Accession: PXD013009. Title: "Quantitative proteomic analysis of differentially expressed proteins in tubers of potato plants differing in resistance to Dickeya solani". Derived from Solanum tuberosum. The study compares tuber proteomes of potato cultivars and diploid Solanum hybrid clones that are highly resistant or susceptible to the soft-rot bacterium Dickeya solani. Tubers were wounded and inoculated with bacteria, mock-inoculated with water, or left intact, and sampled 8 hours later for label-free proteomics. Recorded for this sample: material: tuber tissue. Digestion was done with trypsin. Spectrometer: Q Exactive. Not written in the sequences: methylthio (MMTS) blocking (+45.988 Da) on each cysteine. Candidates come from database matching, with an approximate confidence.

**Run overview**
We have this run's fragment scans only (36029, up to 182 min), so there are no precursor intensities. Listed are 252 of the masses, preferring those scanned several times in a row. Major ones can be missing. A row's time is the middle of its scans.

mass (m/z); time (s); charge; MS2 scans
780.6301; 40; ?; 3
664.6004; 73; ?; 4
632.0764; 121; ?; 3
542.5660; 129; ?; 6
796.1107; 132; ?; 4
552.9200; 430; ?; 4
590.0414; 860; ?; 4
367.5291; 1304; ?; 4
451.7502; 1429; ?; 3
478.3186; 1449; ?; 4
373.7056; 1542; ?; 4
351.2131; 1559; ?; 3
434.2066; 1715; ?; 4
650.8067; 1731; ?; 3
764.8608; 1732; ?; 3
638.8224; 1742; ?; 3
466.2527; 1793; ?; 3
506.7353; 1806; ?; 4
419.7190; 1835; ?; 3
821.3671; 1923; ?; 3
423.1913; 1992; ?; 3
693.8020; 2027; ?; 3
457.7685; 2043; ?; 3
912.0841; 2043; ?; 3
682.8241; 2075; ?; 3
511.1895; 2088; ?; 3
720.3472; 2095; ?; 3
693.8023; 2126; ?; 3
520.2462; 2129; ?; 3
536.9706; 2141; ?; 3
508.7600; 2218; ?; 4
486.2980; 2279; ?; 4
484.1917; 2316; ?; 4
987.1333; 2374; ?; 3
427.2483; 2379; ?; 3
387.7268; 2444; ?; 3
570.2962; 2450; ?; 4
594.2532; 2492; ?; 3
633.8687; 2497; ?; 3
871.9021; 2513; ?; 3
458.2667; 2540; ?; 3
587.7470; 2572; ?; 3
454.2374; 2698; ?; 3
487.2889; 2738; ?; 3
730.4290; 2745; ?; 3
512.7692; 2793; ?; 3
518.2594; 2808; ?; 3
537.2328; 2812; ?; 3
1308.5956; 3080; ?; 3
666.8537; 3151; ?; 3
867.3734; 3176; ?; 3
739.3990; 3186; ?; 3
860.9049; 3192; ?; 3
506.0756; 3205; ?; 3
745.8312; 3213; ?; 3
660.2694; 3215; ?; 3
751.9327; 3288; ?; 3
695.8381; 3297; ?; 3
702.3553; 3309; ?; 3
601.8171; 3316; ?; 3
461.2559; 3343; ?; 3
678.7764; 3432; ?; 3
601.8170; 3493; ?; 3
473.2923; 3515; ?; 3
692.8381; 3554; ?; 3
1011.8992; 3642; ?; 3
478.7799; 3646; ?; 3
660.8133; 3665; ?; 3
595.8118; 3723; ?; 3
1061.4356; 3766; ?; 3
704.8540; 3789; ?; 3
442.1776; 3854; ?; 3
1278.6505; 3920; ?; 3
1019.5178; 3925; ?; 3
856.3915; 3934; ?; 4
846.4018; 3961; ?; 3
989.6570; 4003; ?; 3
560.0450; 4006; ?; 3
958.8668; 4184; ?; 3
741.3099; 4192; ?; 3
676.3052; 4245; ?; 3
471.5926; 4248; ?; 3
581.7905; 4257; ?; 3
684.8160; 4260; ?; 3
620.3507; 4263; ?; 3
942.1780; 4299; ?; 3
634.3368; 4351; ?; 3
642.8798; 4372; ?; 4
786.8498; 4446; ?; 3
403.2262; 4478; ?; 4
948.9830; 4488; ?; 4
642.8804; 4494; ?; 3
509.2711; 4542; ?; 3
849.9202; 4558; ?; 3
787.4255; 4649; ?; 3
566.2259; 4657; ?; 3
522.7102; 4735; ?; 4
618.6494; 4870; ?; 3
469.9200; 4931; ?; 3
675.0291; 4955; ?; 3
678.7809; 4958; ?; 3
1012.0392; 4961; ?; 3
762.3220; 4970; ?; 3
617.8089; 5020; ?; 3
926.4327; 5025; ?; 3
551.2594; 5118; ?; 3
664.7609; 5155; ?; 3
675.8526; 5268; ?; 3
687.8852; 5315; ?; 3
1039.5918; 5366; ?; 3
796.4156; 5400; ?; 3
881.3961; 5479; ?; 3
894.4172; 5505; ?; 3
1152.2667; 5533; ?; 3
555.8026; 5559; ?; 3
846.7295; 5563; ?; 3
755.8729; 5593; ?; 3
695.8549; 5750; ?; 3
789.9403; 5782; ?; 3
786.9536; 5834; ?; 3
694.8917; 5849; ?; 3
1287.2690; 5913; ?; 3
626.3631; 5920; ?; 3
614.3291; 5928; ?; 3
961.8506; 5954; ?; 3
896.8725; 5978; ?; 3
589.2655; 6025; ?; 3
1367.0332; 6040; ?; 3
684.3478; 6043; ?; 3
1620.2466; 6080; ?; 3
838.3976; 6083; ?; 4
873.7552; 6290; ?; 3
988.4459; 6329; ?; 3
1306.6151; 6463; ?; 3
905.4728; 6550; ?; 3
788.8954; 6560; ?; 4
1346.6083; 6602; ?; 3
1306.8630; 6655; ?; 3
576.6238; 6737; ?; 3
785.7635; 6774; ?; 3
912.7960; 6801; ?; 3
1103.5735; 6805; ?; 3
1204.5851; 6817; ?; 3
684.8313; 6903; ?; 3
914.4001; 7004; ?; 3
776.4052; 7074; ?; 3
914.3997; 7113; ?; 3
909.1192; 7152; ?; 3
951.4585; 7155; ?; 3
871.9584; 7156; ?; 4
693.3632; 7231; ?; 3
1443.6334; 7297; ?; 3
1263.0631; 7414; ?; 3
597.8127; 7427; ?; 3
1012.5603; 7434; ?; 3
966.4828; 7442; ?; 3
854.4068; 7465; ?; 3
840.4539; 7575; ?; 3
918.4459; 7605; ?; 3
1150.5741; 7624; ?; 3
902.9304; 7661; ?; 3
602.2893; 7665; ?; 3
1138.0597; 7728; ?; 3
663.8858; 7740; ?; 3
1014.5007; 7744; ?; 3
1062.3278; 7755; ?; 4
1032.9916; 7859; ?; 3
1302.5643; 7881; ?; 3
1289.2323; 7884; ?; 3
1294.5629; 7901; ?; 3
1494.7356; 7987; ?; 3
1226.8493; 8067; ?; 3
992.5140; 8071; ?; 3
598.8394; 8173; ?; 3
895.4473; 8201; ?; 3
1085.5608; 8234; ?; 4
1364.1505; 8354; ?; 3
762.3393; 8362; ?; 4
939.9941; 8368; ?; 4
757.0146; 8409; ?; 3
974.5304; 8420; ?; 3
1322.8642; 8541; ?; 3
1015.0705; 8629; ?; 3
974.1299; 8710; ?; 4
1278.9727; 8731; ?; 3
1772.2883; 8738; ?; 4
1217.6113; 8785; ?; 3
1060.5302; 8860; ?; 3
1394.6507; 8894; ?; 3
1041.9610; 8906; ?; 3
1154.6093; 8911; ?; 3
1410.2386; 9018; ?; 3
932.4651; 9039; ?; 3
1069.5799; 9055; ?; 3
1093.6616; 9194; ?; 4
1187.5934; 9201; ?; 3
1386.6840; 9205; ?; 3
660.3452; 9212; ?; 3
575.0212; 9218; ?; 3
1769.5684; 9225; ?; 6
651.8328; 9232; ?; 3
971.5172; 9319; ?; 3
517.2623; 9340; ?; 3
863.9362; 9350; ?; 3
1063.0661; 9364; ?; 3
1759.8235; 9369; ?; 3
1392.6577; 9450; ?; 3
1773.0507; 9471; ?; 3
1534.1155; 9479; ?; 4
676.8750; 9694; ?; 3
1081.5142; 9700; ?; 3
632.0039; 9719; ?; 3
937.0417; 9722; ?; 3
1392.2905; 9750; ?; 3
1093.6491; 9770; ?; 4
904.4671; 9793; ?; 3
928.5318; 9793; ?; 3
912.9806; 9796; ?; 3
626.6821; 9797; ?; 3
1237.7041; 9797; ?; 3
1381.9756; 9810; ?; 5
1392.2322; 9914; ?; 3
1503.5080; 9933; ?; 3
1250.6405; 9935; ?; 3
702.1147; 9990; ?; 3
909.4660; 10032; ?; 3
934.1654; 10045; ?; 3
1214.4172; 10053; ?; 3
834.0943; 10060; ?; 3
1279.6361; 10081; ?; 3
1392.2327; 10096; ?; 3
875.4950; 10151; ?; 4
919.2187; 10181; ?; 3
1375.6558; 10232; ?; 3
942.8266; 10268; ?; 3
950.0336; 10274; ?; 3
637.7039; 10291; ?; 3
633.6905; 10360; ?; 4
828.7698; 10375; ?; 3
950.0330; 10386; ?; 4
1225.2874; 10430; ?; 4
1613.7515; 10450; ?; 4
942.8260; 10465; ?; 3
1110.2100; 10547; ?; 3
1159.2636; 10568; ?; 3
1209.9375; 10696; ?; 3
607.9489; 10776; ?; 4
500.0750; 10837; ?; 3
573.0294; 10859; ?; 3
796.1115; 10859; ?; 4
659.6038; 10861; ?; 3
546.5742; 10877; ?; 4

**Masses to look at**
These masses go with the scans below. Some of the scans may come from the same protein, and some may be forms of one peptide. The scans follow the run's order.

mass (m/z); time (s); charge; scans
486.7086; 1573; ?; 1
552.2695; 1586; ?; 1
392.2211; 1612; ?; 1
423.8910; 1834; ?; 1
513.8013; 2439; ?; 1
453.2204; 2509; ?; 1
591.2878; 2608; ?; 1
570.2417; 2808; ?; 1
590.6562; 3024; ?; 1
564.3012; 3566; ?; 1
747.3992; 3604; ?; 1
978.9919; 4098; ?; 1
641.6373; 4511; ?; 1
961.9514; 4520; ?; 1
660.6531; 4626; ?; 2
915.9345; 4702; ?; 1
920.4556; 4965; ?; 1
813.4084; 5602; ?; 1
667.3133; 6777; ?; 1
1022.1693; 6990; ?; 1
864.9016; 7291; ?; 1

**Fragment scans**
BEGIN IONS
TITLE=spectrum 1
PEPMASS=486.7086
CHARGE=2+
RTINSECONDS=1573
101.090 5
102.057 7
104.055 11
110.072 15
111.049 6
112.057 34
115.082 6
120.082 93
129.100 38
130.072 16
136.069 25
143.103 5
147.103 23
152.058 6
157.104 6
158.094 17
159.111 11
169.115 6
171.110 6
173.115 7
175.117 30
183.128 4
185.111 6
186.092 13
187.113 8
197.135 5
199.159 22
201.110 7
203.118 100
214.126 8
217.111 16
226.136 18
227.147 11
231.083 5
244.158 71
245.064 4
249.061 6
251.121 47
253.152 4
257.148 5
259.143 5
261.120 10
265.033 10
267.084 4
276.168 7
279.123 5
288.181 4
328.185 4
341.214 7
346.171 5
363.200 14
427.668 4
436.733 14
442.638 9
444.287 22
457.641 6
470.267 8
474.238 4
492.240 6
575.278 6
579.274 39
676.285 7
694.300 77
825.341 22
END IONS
Candidate peptides:
#1 FMDSESTR (prob. 0.99)
From: Acyltransferase (KY290_035780, A0ABQ7TUH2)
Annotation:
| m/z | ion |
|---|---|
| 104.055 | M immonium |
| 120.082 | F immonium |
| 158.094 | y1-17 |
| 175.117 | y1 |
| 251.121 | a2 |
| 259.143 | y2-17 |
| 276.168 | y2 |
| 346.171 | y3-17 |
| 363.200 | y3 |
| 474.238 | y4-18 |
| 492.240 | y4 |
| 579.274 | y5 |
| 676.285 | y6-18 |
| 694.300 | y6 |
| 825.341 | y7 |

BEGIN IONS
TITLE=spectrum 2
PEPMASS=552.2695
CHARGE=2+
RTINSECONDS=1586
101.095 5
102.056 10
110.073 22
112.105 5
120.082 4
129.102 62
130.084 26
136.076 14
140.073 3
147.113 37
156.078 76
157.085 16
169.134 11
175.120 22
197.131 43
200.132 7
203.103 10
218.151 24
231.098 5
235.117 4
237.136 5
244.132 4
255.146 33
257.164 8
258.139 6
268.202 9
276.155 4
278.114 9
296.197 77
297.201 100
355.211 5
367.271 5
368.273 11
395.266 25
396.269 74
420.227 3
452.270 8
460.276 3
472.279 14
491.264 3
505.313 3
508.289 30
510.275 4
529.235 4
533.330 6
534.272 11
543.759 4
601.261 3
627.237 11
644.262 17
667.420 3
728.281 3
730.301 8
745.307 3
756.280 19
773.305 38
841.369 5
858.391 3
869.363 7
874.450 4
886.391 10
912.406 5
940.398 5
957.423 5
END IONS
Candidate peptides:
#1 GGDDLWELAK (prob. 0.30)
From: Acyltransferase (KY290_035780, A0ABQ7TUH2), if the peptide is right
Annotation:
| m/z | ion |
|---|---|
| 129.102 | y1-18 |
| 130.084 | y1-17 |
| 147.113 | y1 |
| 218.151 | y2 |
| 460.276 | y4 |
| 543.759 | prec-17^2 |
| 644.262 | b6 |
| 745.307 | a7 |
| 773.305 | b7 |
| 858.391 | a8 |
| 874.450 | y7 |
| 886.391 | b8 |
| 957.423 | b9 |

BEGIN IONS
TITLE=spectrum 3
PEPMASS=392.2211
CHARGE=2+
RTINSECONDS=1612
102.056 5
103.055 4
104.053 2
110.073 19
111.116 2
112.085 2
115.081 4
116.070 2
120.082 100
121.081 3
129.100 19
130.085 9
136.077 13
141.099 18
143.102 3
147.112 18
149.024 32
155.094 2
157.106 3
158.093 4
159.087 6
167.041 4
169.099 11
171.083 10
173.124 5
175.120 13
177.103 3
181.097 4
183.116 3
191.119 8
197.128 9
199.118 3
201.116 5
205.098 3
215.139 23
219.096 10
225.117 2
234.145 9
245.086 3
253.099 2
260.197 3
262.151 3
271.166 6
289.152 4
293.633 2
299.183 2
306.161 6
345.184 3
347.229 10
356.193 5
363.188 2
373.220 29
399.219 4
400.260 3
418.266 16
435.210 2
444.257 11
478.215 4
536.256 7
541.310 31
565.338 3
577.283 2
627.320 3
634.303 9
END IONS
Candidate peptides:
#1 ELPAPTR (prob. 0.80)
From: DHFR domain-containing protein (KY290_004335, A0ABQ7WVG2), if the peptide is right
Annotation:
| m/z | ion |
|---|---|
| 102.056 | a1 |
| 158.093 | y1-17 |
| 175.120 | y1 |
| 215.139 | a2 |
| 262.151 | y5-18^2 |
| 356.193 | y3-17 |
| 373.220 | y3 |
| 444.257 | y4 |
| 541.310 | y5 |
Probable co-eluting peptide: FGVDESK, charge 2, m/z 391.19; its peaks: y1 147.112, b2 205.098, y2 234.145, y3 363.188, y4 478.215, y5 577.283, y6 634.303

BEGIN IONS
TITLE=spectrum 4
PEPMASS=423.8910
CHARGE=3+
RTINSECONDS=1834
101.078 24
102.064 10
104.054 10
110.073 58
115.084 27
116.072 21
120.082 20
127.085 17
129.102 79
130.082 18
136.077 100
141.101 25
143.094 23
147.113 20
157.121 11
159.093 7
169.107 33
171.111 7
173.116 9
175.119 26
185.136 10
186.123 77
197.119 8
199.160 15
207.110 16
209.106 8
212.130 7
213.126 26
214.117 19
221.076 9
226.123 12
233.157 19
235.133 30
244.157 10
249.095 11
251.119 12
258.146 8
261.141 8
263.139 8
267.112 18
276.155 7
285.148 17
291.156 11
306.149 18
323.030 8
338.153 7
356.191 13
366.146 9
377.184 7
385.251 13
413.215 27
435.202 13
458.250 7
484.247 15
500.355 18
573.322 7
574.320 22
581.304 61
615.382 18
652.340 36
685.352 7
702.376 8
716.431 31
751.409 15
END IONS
Candidate peptides:
#1 NVAAYVAPAHEK (prob. 0.99)
From: Integrase core domain containing protein (KY290_020939, A0ABQ7V247)
Annotation:
| m/z | ion |
|---|---|
| 110.073 | H immonium |
| 129.102 | y1-18 |
| 136.077 | Y immonium |
| 147.113 | y1 |
| 186.123 | a2 |
| 207.110 | y3^2 |
| 214.117 | b2 |
| 258.146 | y2-18 |
| 276.155 | y2 |
| 291.156 | y5^2 |
| 356.191 | b4 |
| 413.215 | y3 |
| 484.247 | y4 |
| 581.304 | y5 |
| 652.340 | y6 |
| 751.409 | y7 |

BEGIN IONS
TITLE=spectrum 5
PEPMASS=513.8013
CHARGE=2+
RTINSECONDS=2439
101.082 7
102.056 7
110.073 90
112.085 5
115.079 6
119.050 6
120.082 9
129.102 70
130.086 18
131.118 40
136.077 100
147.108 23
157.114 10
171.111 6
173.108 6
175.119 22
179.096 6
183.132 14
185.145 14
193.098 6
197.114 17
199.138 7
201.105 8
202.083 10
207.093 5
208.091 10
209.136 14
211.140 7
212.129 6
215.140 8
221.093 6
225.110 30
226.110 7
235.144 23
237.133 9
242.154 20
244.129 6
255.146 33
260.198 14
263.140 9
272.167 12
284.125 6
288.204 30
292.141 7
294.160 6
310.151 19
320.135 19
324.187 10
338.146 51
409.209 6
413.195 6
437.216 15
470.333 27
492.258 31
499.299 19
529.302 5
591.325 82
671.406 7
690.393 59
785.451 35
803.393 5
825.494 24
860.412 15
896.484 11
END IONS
Candidate peptides:
#1 LQNSNPILK (prob. 0.75)
From: Acyltransferase (KY290_035780, A0ABQ7TUH2), if the peptide is right
Annotation:
| m/z | ion |
|---|---|
| 129.102 | y1-18 |
| 130.086 | y1-17 |
| 242.154 | b2 |
| 260.198 | y2 |
| 470.333 | y4 |
| 671.406 | y6 |
| 785.451 | y7 |
| 896.484 | y8-17 |

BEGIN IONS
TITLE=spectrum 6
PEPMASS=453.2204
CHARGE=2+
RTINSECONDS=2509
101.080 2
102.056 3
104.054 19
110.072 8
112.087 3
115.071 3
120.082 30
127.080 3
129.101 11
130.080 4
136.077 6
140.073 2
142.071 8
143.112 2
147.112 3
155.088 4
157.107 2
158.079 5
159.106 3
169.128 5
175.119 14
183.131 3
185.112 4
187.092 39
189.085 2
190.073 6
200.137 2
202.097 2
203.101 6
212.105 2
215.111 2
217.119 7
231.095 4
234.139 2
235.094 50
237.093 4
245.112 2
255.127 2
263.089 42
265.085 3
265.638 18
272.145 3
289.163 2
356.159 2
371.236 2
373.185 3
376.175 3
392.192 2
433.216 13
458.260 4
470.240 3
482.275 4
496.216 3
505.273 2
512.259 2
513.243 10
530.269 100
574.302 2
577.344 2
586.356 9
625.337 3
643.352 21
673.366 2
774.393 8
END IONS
Candidate peptides:
#1 MMLPGSNR (prob. 0.99)
From: Proteasome subunit alpha type (KY290_006675, A0ABQ7WHN5)
Annotation:
| m/z | ion |
|---|---|
| 104.054 | M immonium |
| 112.087 | R-17 immonium |
| 157.107 | y1-18 |
| 175.119 | y1 |
| 235.094 | a2 |
| 263.089 | b2 |
| 265.638 | y5^2 |
| 289.163 | y2 |
| 356.159 | int(PGSN) |
| 376.175 | b3 |
| 433.216 | y4 |
| 512.259 | y5-18 |
| 513.243 | y5-17 |
| 530.269 | y5 |
| 625.337 | y6-18 |
| 643.352 | y6 |
| 774.393 | y7 |

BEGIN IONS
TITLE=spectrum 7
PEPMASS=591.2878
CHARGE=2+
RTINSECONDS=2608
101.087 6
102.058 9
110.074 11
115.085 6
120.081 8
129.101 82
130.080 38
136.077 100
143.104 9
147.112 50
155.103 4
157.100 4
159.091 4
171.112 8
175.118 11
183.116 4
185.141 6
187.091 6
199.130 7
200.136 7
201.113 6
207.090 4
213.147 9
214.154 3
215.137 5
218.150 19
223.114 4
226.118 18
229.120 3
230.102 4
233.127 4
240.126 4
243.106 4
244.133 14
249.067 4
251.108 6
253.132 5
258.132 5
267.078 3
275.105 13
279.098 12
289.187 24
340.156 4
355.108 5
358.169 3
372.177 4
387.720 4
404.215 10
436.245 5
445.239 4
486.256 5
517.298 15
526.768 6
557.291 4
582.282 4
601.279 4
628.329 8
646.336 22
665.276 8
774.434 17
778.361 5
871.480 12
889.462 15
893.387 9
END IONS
Candidate peptides:
#1 [Acetyl]-SYDKELDAAK (prob. 0.99)
From: 3'(2'),5'-bisphosphate nucleotidase (LOC102601366, M1C4X9)
Annotation:
| m/z | ion |
|---|---|
| 129.101 | y1-18 |
| 136.077 | Y immonium |
| 147.112 | y1 |
| 218.150 | y2 |
| 229.120 | int(LD) |
| 275.105 | b2-18 |
| 279.098 | int(YD) |
| 289.187 | y3 |
| 387.720 | y7^2 |
| 404.215 | y4 |
| 445.239 | y8^2 |
| 486.256 | int(DKEL) |
| 517.298 | y5 |
| 526.768 | y9^2 |
| 582.282 | prec-18^2 |
| 628.329 | y6-18 |
| 646.336 | y6 |
| 665.276 | b5 |
| 774.434 | y7 |
| 778.361 | b6 |
| 889.462 | y8 |
| 893.387 | b7 |

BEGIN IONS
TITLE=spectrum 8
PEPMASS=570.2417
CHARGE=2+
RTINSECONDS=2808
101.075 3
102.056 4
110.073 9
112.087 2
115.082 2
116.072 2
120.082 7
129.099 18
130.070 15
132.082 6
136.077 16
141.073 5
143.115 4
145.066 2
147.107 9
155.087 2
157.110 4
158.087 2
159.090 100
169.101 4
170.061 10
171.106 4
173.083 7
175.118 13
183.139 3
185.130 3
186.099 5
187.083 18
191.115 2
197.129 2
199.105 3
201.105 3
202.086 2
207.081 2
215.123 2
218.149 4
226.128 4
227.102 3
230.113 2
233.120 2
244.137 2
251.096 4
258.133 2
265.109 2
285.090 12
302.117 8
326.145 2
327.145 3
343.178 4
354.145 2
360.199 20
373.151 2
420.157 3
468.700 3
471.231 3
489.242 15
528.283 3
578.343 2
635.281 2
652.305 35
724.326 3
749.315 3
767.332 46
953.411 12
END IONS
Candidate peptides:
#1 DAWDYEGQR (prob. 0.99)
From: Integrase core domain containing protein (KY290_020939, A0ABQ7V247)
Annotation:
| m/z | ion |
|---|---|
| 102.056 | E immonium |
| 112.087 | R-17 immonium |
| 136.077 | Y immonium |
| 159.090 | W immonium |
| 175.118 | y1 |
| 360.199 | y3 |
| 373.151 | b3 |
| 468.700 | y7-17^2 |
| 471.231 | y4-18 |
| 489.242 | y4 |
| 635.281 | y5-17 |
| 652.305 | y5 |
| 749.315 | y6-18 |
| 767.332 | y6 |
| 953.411 | y7 |

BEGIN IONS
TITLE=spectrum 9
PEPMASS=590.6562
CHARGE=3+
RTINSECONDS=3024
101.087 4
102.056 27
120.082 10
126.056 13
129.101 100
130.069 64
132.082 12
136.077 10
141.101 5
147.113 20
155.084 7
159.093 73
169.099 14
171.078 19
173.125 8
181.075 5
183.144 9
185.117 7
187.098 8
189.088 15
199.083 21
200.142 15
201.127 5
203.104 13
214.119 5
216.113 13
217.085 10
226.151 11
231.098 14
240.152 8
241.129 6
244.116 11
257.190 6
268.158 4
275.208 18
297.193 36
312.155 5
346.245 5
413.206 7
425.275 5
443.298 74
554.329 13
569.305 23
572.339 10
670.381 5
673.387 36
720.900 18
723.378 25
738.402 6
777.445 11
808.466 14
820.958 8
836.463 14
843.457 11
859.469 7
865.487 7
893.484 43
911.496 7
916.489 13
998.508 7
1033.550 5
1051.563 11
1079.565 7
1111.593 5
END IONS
Candidate peptides:
#1 ESITRPGLGWTEPAKK (prob. 0.99)
From: Integrase core domain containing protein (KY290_020939, A0ABQ7V247)
Annotation:
| m/z | ion |
|---|---|
| 102.056 | a1 |
| 129.101 | y1-18 |
| 141.101 | int(PA-28) |
| 147.113 | y1 |
| 159.093 | W immonium |
| 169.099 | int(PA) |
| 189.088 | a2 |
| 203.104 | int(TE-28) |
| 217.085 | b2 |
| 231.098 | int(TE) |
| 275.208 | y2 |
| 297.193 | int(PAK) |
| 312.155 | b3-18 |
| 346.245 | y3 |
| 413.206 | b4-18 |
| 443.298 | y4 |
| 554.329 | y5-18 |
| 569.305 | b5-18 |
| 572.339 | y5 |
| 670.381 | y12^2 |
| 673.387 | y6 |
| 720.900 | y13^2 |
| 723.378 | b7-18 |
| 777.445 | y14^2 |
| 820.958 | y15^2 |
| 836.463 | b8-18 |
| 859.469 | y7 |
| 893.484 | b9-18 |
| 911.496 | b9 |
| 916.489 | y8 |
| 1079.565 | b10-18 |

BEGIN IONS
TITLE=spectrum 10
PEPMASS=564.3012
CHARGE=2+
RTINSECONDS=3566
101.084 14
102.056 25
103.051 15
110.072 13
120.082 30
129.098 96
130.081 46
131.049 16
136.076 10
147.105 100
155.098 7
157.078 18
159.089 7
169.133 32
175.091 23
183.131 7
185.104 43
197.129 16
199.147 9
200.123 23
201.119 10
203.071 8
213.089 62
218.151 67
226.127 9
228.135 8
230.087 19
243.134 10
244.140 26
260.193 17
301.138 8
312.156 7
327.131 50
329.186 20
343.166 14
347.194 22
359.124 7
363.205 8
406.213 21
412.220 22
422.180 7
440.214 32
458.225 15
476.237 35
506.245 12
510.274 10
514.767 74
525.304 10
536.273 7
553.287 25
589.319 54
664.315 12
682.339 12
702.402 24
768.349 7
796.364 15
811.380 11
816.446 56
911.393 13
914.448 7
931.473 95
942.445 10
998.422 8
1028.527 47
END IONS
Candidate peptides:
#1 VPDNLLEEAK (prob. 0.99)
From: Proteasome subunit alpha type (KY290_006675, A0ABQ7WHN5)
Annotation:
| m/z | ion |
|---|---|
| 102.056 | E immonium |
| 169.133 | a2 |
| 197.129 | b2 |
| 218.151 | y2 |
| 312.156 | b3 |
| 327.131 | int(PDN) |
| 329.186 | y3-18 |
| 347.194 | y3 |
| 440.214 | int(PDNL) |
| 458.225 | y4-18 |
| 476.237 | y4 |
| 514.767 | y9^2 |
| 589.319 | y5 |
| 682.339 | int(PDNLLE) |
| 702.402 | y6 |
| 816.446 | y7 |
| 914.448 | y8-17 |
| 931.473 | y8 |
| 1028.527 | y9 |

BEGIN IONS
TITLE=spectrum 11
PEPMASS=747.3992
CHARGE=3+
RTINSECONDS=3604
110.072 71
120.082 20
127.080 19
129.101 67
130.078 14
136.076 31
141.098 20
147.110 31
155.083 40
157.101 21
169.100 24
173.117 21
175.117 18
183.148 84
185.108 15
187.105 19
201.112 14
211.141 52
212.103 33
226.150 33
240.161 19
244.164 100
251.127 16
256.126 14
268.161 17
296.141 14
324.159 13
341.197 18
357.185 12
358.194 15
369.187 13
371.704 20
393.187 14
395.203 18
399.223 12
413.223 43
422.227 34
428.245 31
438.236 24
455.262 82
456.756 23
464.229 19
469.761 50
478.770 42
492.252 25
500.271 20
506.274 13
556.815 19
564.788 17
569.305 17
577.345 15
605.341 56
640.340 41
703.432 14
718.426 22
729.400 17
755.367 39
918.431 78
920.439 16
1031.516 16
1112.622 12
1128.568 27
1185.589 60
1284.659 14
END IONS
Candidate peptides:
#1 LPASHVIHTVGPIYDANPNPK (prob. 0.99)
From: Macro domain-containing protein (KY290_004377, A0ABQ7WVL6)
Annotation:
| m/z | ion |
|---|---|
| 110.072 | H immonium |
| 129.101 | y1-18 |
| 136.076 | Y immonium |
| 155.083 | int(GP) |
| 183.148 | a2 |
| 211.141 | b2 |
| 212.103 | int(NP) |
| 244.164 | y2 |
| 393.187 | int(PASH) |
| 395.203 | int(ASHV) |
| 428.245 | b8^2 |
| 438.236 | y4-17 |
| 455.262 | y4 |
| 469.761 | b9-18^2 |
| 478.770 | b9^2 |
| 506.274 | b5 |
| 556.815 | b11^2 |
| 564.788 | y10^2 |
| 569.305 | y5 |
| 577.345 | a6 |
| 605.341 | b6 |
| 640.340 | y6 |
| 718.426 | b7 |
| 755.367 | y7 |
| 918.431 | y8 |
| 1031.516 | y9 |
| 1112.622 | b11 |
| 1128.568 | y10 |
| 1185.589 | y11 |
| 1284.659 | y12 |

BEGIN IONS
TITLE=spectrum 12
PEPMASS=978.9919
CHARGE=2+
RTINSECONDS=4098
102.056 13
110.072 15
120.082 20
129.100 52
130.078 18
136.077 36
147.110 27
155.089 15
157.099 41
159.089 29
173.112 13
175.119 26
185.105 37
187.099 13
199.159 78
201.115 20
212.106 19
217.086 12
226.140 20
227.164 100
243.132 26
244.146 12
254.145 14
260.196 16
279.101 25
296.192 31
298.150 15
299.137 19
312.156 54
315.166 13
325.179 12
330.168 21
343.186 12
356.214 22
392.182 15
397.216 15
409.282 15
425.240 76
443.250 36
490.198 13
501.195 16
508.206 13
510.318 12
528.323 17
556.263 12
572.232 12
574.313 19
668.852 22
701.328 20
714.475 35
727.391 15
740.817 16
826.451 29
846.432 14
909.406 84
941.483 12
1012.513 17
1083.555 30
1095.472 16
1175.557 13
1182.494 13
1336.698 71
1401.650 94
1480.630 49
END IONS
Candidate peptides:
#1 ILESIPEAEENSAGEQLK (prob. 0.90)
From: Methyltransferase type 11 domain-containing protein (KY290_022209, A0ABQ7V3S8)
Annotation:
| m/z | ion |
|---|---|
| 102.056 | E immonium |
| 147.110 | y1 |
| 260.196 | y2 |
| 356.214 | b3 |
| 425.240 | b4-18 |
| 443.250 | b4 |
| 574.313 | y5 |
| 701.328 | y13^2 |
| 846.432 | y8 |
| 1175.557 | y11 |
| 1401.650 | y13 |

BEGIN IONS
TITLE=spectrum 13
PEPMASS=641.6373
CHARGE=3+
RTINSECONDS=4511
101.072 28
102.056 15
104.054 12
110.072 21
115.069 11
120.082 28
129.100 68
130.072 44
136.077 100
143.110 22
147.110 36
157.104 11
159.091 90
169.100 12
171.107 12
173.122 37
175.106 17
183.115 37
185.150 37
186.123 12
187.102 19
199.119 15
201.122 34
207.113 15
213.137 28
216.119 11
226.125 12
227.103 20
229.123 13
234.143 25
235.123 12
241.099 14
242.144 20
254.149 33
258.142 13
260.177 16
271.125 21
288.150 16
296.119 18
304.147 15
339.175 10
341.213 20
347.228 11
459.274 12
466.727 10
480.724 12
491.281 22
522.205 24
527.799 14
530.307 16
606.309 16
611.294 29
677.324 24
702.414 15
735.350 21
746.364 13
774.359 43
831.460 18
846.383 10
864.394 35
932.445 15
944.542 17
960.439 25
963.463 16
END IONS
Candidate peptides:
#1 MRPPEYWVEEDGSLSK (prob. 0.99)
From: DHFR domain-containing protein (KY290_004335, A0ABQ7WVG2)
Annotation:
| m/z | ion |
|---|---|
| 102.056 | E immonium |
| 104.054 | M immonium |
| 136.077 | Y immonium |
| 147.110 | y1 |
| 159.091 | W immonium |
| 234.143 | y2 |
| 258.142 | int(GSL) |
| 271.125 | b2-17 |
| 288.150 | b2 |
| 347.228 | y3 |
| 480.724 | b7^2 |
| 491.281 | y5 |
| 606.309 | y6 |
| 611.294 | b5 |
| 735.350 | y7 |
| 746.364 | a6 |
| 774.359 | b6 |
| 846.383 | y8-18 |
| 864.394 | y8 |
| 932.445 | a7 |
| 960.439 | b7 |
| 963.463 | y9 |

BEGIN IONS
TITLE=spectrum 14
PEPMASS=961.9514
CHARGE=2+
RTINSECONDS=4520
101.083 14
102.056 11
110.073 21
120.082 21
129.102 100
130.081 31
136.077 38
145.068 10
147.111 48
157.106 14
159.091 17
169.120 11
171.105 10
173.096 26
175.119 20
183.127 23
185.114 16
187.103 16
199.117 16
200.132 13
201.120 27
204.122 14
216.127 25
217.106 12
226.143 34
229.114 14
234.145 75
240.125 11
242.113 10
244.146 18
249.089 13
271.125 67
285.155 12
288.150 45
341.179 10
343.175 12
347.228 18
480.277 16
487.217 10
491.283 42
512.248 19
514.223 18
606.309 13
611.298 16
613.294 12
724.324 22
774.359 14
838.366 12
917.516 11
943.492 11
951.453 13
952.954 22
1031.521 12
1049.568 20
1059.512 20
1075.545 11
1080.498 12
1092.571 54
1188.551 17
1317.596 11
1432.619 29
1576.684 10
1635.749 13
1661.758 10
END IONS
Same neutral mass as scan 13, at another charge and at about the same time. Recurring here: scan 13's b2, b5, b6, y1, y2, y3, y5 and y6.
Candidate peptides:
#1 MRPPEYWVEEDGSLSK (prob. 0.99)
From: DHFR domain-containing protein (KY290_004335, A0ABQ7WVG2)
Annotation:
| m/z | ion |
|---|---|
| 102.056 | E immonium |
| 129.102 | y1-18 |
| 136.077 | Y immonium |
| 147.111 | y1 |
| 159.091 | W immonium |
| 234.145 | y2 |
| 271.125 | b2-17 |
| 288.150 | b2 |
| 347.228 | y3 |
| 487.217 | int(PPEY) |
| 491.283 | y5 |
| 606.309 | y6 |
| 611.298 | b5 |
| 774.359 | b6 |
| 952.954 | prec-18^2 |
| 1031.521 | a8 |
| 1059.512 | b8 |
| 1188.551 | b9 |
| 1317.596 | b10 |
| 1432.619 | b11 |
| 1576.684 | b13 |
| 1635.749 | y14 |

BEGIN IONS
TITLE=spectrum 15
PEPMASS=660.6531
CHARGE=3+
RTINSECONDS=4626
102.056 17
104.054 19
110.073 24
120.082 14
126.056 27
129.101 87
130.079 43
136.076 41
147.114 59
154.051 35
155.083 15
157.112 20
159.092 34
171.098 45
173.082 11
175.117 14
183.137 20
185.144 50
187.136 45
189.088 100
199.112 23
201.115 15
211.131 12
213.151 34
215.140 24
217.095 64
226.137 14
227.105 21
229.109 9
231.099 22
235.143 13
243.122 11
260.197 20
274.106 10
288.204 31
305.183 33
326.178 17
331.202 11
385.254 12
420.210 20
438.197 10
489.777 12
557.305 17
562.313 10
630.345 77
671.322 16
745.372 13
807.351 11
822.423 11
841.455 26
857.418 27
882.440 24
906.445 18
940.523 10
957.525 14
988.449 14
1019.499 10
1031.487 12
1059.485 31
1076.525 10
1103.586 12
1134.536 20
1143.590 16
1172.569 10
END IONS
Candidate peptides:
#1 SEGGPSGQHWVLDPIDGTK (prob. 0.99)
From: 3'(2'),5'-bisphosphate nucleotidase (LOC102601366, M1C4X9)
Annotation:
| m/z | ion |
|---|---|
| 102.056 | E immonium |
| 110.073 | H immonium |
| 129.101 | y1-18 |
| 147.114 | y1 |
| 159.092 | W immonium |
| 189.088 | a2 |
| 274.106 | b3 |
| 305.183 | y3 |
| 420.210 | y4 |
| 630.345 | y6 |
| 745.372 | y7 |
| 882.440 | y17^2 |
| 957.525 | y9 |
Probable co-eluting peptide: TIYVGNLPGDIR, charge 2, m/z 659.36; its peaks: y1 175.117, b2 215.140, y2 288.204, y5 557.305, y8 841.455, y9 940.523, y10 1103.586

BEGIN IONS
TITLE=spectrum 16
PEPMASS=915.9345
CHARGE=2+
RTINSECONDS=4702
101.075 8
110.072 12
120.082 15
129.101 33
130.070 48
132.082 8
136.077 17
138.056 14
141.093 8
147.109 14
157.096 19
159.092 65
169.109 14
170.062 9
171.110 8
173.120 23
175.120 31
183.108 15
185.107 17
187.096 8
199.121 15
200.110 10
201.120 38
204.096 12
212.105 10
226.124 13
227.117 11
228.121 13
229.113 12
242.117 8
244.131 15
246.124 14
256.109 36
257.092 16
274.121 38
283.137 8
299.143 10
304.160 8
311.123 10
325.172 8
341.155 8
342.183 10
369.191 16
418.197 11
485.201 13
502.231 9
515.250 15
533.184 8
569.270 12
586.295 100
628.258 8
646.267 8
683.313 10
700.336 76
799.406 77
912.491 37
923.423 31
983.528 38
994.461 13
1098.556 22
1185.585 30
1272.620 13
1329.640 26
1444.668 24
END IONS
Candidate peptides:
#1 WSIDGSSDAIVNPANER (prob. 0.99)
From: Macro domain-containing protein (KY290_004377, A0ABQ7WVL6)
Annotation:
| m/z | ion |
|---|---|
| 159.092 | W immonium |
| 175.120 | y1 |
| 212.105 | int(NP) |
| 246.124 | a2 |
| 256.109 | b2-18 |
| 274.121 | b2 |
| 304.160 | y2 |
| 369.191 | b3-18 |
| 502.231 | b4 |
| 569.270 | y5-17 |
| 586.295 | y5 |
| 683.313 | y6-17 |
| 700.336 | y6 |
| 799.406 | y7 |
| 912.491 | y8 |
| 983.528 | y9 |
| 1098.556 | y10 |
| 1185.585 | y11 |
| 1272.620 | y12 |
| 1329.640 | y13 |
| 1444.668 | y14 |

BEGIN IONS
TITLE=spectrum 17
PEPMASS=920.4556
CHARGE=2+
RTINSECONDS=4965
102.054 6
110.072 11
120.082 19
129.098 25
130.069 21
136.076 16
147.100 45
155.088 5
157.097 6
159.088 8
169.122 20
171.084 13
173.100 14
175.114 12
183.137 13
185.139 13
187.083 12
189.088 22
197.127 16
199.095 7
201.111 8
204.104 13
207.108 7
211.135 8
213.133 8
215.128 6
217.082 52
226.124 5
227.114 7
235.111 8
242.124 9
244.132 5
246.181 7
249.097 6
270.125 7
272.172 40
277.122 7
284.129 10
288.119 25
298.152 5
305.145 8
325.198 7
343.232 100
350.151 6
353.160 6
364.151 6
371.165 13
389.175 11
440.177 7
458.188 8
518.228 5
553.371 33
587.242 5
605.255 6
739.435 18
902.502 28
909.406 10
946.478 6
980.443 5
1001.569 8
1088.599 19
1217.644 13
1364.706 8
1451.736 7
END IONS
Candidate peptides:
#1 SEATSFESVYGEPIPVK (prob. 0.99)
From: Proteasome subunit alpha type (KY290_006675, A0ABQ7WHN5)
Annotation:
| m/z | ion |
|---|---|
| 102.054 | E immonium |
| 120.082 | F immonium |
| 136.076 | Y immonium |
| 189.088 | a2 |
| 197.127 | int(PV) |
| 217.082 | b2 |
| 246.181 | y2 |
| 288.119 | b3 |
| 343.232 | y3 |
| 364.151 | int(SFE) |
| 458.188 | b5-18 |
| 553.371 | y5 |
| 605.255 | b6-18 |
| 739.435 | y7 |
| 902.502 | y8 |
| 1001.569 | y9 |
| 1088.599 | y10 |
| 1217.644 | y11 |
| 1364.706 | y12 |
| 1451.736 | y13 |

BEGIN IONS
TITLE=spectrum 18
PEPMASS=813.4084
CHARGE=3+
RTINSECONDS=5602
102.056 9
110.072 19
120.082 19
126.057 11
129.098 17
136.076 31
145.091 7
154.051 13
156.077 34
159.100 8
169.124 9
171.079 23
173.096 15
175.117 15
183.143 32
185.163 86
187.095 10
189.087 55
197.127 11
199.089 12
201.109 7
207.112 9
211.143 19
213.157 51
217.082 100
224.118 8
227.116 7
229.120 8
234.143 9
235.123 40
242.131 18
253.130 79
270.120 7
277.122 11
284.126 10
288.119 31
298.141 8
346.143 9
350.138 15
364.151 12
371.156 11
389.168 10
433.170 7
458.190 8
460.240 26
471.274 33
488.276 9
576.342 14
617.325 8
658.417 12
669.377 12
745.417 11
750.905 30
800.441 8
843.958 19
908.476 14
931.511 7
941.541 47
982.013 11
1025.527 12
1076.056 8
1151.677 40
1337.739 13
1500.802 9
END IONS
Relative to scan 17, this peptide measures about 598.31 Da heavier. Recurring here: that scan's b2 and b3. Shifted by that mass: scan 17's y3 to 941.541 (y8 here), y5 to 1151.677 (y10 here), y7 to 1337.739 (y12 here), y8 to 1500.802 (y13 here).
Candidate peptides:
#1 SEATSFESVYGEPIPVKELAER (prob. 0.99)
From: Proteasome subunit alpha type (KY290_006675, A0ABQ7WHN5)
Annotation:
| m/z | ion |
|---|---|
| 102.056 | E immonium |
| 120.082 | F immonium |
| 136.076 | Y immonium |
| 175.117 | y1 |
| 189.087 | a2 |
| 197.127 | int(PV) |
| 211.143 | int(PI) |
| 217.082 | b2 |
| 284.126 | int(GEP) |
| 288.119 | b3 |
| 364.151 | int(SFE) |
| 371.156 | b4-18 |
| 389.168 | b4 |
| 458.190 | b5-18 |
| 471.274 | y8^2 |
| 488.276 | y4 |
| 576.342 | y10^2 |
| 617.325 | y5 |
| 669.377 | y12^2 |
| 745.417 | y6 |
| 750.905 | y13^2 |
| 800.441 | y14^2 |
| 843.958 | y15^2 |
| 908.476 | y16^2 |
| 941.541 | y8 |
| 982.013 | y17^2 |
| 1025.527 | y18^2 |
| 1076.056 | y19^2 |
| 1151.677 | y10 |
| 1337.739 | y12 |
| 1500.802 | y13 |

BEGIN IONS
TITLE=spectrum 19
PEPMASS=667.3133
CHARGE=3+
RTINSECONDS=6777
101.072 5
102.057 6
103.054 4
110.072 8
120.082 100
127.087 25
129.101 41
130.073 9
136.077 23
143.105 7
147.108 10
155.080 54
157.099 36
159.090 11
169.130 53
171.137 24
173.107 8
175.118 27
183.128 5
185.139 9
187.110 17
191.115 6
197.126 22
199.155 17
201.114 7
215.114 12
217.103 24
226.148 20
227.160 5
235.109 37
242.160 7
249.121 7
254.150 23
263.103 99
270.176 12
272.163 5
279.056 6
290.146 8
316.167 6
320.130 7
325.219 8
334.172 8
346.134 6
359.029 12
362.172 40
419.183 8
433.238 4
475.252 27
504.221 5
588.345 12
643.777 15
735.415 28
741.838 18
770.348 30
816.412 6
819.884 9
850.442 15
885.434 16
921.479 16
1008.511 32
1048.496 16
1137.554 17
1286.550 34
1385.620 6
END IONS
Candidate peptides:
#1 FDVVGPVCESADFLGKDR (prob. 0.99)
From: DHFR domain-containing protein (KY290_004335, A0ABQ7WVG2)
Annotation:
| m/z | ion |
|---|---|
| 120.082 | F immonium |
| 127.087 | int(GP-28) |
| 129.101 | int(VG-28) |
| 155.080 | int(GP) |
| 157.099 | int(VG) |
| 175.118 | y1 |
| 235.109 | a2 |
| 254.150 | int(VGP) |
| 263.103 | b2 |
| 290.146 | y2 |
| 334.172 | a3 |
| 362.172 | b3 |
| 588.345 | y5 |
| 643.777 | y11^2 |
| 735.415 | y6 |
| 741.838 | y13^2 |
| 770.348 | y14^2 |
| 819.884 | y15^2 |
| 850.442 | y7 |
| 921.479 | y8 |
| 1008.511 | y9 |
| 1137.554 | y10 |
| 1286.550 | y11 |
| 1385.620 | y12 |

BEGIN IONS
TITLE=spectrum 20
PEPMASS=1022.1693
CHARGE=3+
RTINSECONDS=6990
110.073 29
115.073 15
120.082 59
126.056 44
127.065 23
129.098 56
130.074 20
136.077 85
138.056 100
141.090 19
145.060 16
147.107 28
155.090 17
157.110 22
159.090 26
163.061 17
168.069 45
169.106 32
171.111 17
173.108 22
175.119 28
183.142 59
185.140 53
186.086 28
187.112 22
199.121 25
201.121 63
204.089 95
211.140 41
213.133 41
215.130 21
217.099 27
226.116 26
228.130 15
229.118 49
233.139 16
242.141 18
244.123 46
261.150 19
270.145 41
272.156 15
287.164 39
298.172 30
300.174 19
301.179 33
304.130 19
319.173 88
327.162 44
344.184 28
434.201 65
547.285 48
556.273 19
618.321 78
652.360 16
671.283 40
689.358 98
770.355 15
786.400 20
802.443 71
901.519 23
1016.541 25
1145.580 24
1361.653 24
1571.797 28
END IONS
Candidate peptides:
#1 LVNETLASDGTYGTAPLSEEDVLAAIDSGR (prob. 0.90)
From: 3'(2'),5'-bisphosphate nucleotidase (LOC102601366, M1C4X9)
Annotation:
| m/z | ion |
|---|---|
| 136.077 | Y immonium |
| 157.110 | y1-18 |
| 175.119 | y1 |
| 270.145 | int(TAP) |
| 319.173 | y3 |
| 344.184 | int(ETL) |
| 434.201 | y4 |
| 547.285 | y5 |
| 618.321 | y6 |
| 689.358 | y7 |
| 786.400 | y15^2 |
| 802.443 | y8 |
| 901.519 | y9 |
| 1016.541 | y10 |
| 1145.580 | y11 |
| 1361.653 | y13 |
| 1571.797 | y15 |

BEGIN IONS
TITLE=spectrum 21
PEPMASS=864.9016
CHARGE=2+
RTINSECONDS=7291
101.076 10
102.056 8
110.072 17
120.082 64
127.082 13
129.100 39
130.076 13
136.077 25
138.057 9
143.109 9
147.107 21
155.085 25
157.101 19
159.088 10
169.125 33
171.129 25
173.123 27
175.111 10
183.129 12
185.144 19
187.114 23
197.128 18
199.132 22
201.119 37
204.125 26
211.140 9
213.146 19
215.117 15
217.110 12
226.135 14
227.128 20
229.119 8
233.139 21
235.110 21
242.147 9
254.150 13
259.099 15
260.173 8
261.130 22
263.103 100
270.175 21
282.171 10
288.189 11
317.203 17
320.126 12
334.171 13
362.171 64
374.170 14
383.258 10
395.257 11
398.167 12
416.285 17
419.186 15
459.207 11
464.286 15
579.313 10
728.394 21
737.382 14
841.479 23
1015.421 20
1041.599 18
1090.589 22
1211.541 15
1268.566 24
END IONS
Compared with scan 19, the neutral mass is about 271.13 Da lighter. Recurring here: scan 19's b2 and b3. Moved by the same mass: scan 19's y6 to 464.286 (y4 here), y7 to 579.313 (y5 here), y9 to 737.382 (y7 here), y11 to 1015.421 (y9 here).
Candidate peptides:
#1 FDVVGPVCESADFLGK (prob. 0.99)
From: DHFR domain-containing protein (KY290_004335, A0ABQ7WVG2)
Annotation:
| m/z | ion |
|---|---|
| 102.056 | E immonium |
| 120.082 | F immonium |
| 235.110 | a2 |
| 254.150 | int(VGP) |
| 263.103 | b2 |
| 362.171 | b3 |
| 464.286 | y4 |
| 579.313 | y5 |
| 737.382 | y7 |
| 1015.421 | y9 |
| 1211.541 | y11 |
| 1268.566 | y12 |

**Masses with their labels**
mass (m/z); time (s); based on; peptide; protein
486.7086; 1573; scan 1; FMDSESTR; Acyltransferase (A0ABQ7TUH2)
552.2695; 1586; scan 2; GGDDLWELAK (only a guess); Acyltransferase (A0ABQ7TUH2), if the peptide is right
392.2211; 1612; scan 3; ELPAPTR (uncertain); DHFR domain-containing protein (A0ABQ7WVG2), if the peptide is right
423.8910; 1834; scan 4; NVAAYVAPAHEK; Integrase core domain containing protein (A0ABQ7V247)
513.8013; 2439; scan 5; LQNSNPILK (uncertain); Acyltransferase (A0ABQ7TUH2), if the peptide is right
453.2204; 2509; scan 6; MMLPGSNR; Proteasome subunit alpha type (A0ABQ7WHN5)
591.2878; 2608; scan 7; [Acetyl]-SYDKELDAAK; 3'(2'),5'-bisphosphate nucleotidase (M1C4X9)
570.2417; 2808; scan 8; DAWDYEGQR; Integrase core domain containing protein (A0ABQ7V247)
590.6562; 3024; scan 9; ESITRPGLGWTEPAKK; Integrase core domain containing protein (A0ABQ7V247)
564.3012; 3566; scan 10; VPDNLLEEAK; Proteasome subunit alpha type (A0ABQ7WHN5)
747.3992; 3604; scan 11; LPASHVIHTVGPIYDANPNPK; Macro domain-containing protein (A0ABQ7WVL6)
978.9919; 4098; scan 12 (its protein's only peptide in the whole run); ILESIPEAEENSAGEQLK; Methyltransferase type 11 domain-containing protein (A0ABQ7V3S8) (rests on one peptide)
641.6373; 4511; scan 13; MRPPEYWVEEDGSLSK; DHFR domain-containing protein (A0ABQ7WVG2)
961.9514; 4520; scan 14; MRPPEYWVEEDGSLSK; DHFR domain-containing protein (A0ABQ7WVG2)
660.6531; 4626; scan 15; SEGGPSGQHWVLDPIDGTK; 3'(2'),5'-bisphosphate nucleotidase (M1C4X9)
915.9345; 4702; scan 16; WSIDGSSDAIVNPANER; Macro domain-containing protein (A0ABQ7WVL6)
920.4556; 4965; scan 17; SEATSFESVYGEPIPVK; Proteasome subunit alpha type (A0ABQ7WHN5)
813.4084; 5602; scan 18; SEATSFESVYGEPIPVKELAER; Proteasome subunit alpha type (A0ABQ7WHN5)
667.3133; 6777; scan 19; FDVVGPVCESADFLGKDR; DHFR domain-containing protein (A0ABQ7WVG2)
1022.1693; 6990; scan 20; LVNETLASDGTYGTAPLSEEDVLAAIDSGR; 3'(2'),5'-bisphosphate nucleotidase (M1C4X9)
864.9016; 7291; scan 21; FDVVGPVCESADFLGK; DHFR domain-containing protein (A0ABQ7WVG2)

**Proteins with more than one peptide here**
- Scans 4, 8 and 9: 3 peptides of Integrase core domain containing protein (KY290_020939, A0ABQ7V247). These scans cover residues 20-31 and 78-102 of its 102 residues.
- Scans 6, 10, 17 and 18: 4 peptides of Proteasome subunit alpha type (KY290_006675, A0ABQ7WHN5). These scans cover residues 58-65, 94-115 and 227-236 of its 249 residues.
- Scans 7, 15 and 20: 3 peptides of 3'(2'),5'-bisphosphate nucleotidase (LOC102601366, M1C4X9). These scans cover residues 2-11 and 92-140 of its 349 residues.
- Scans 11 and 16: 2 peptides of Macro domain-containing protein (KY290_004377, A0ABQ7WVL6). These scans cover residues 110-126 and 174-194 of its 251 residues.
- Scans 13, 14, 19 and 21: 3 peptides of DHFR domain-containing protein (KY290_004335, A0ABQ7WVG2). These scans cover residues 400-417 and 448-463 of its 1040 residues. Scan 3 may belong here too.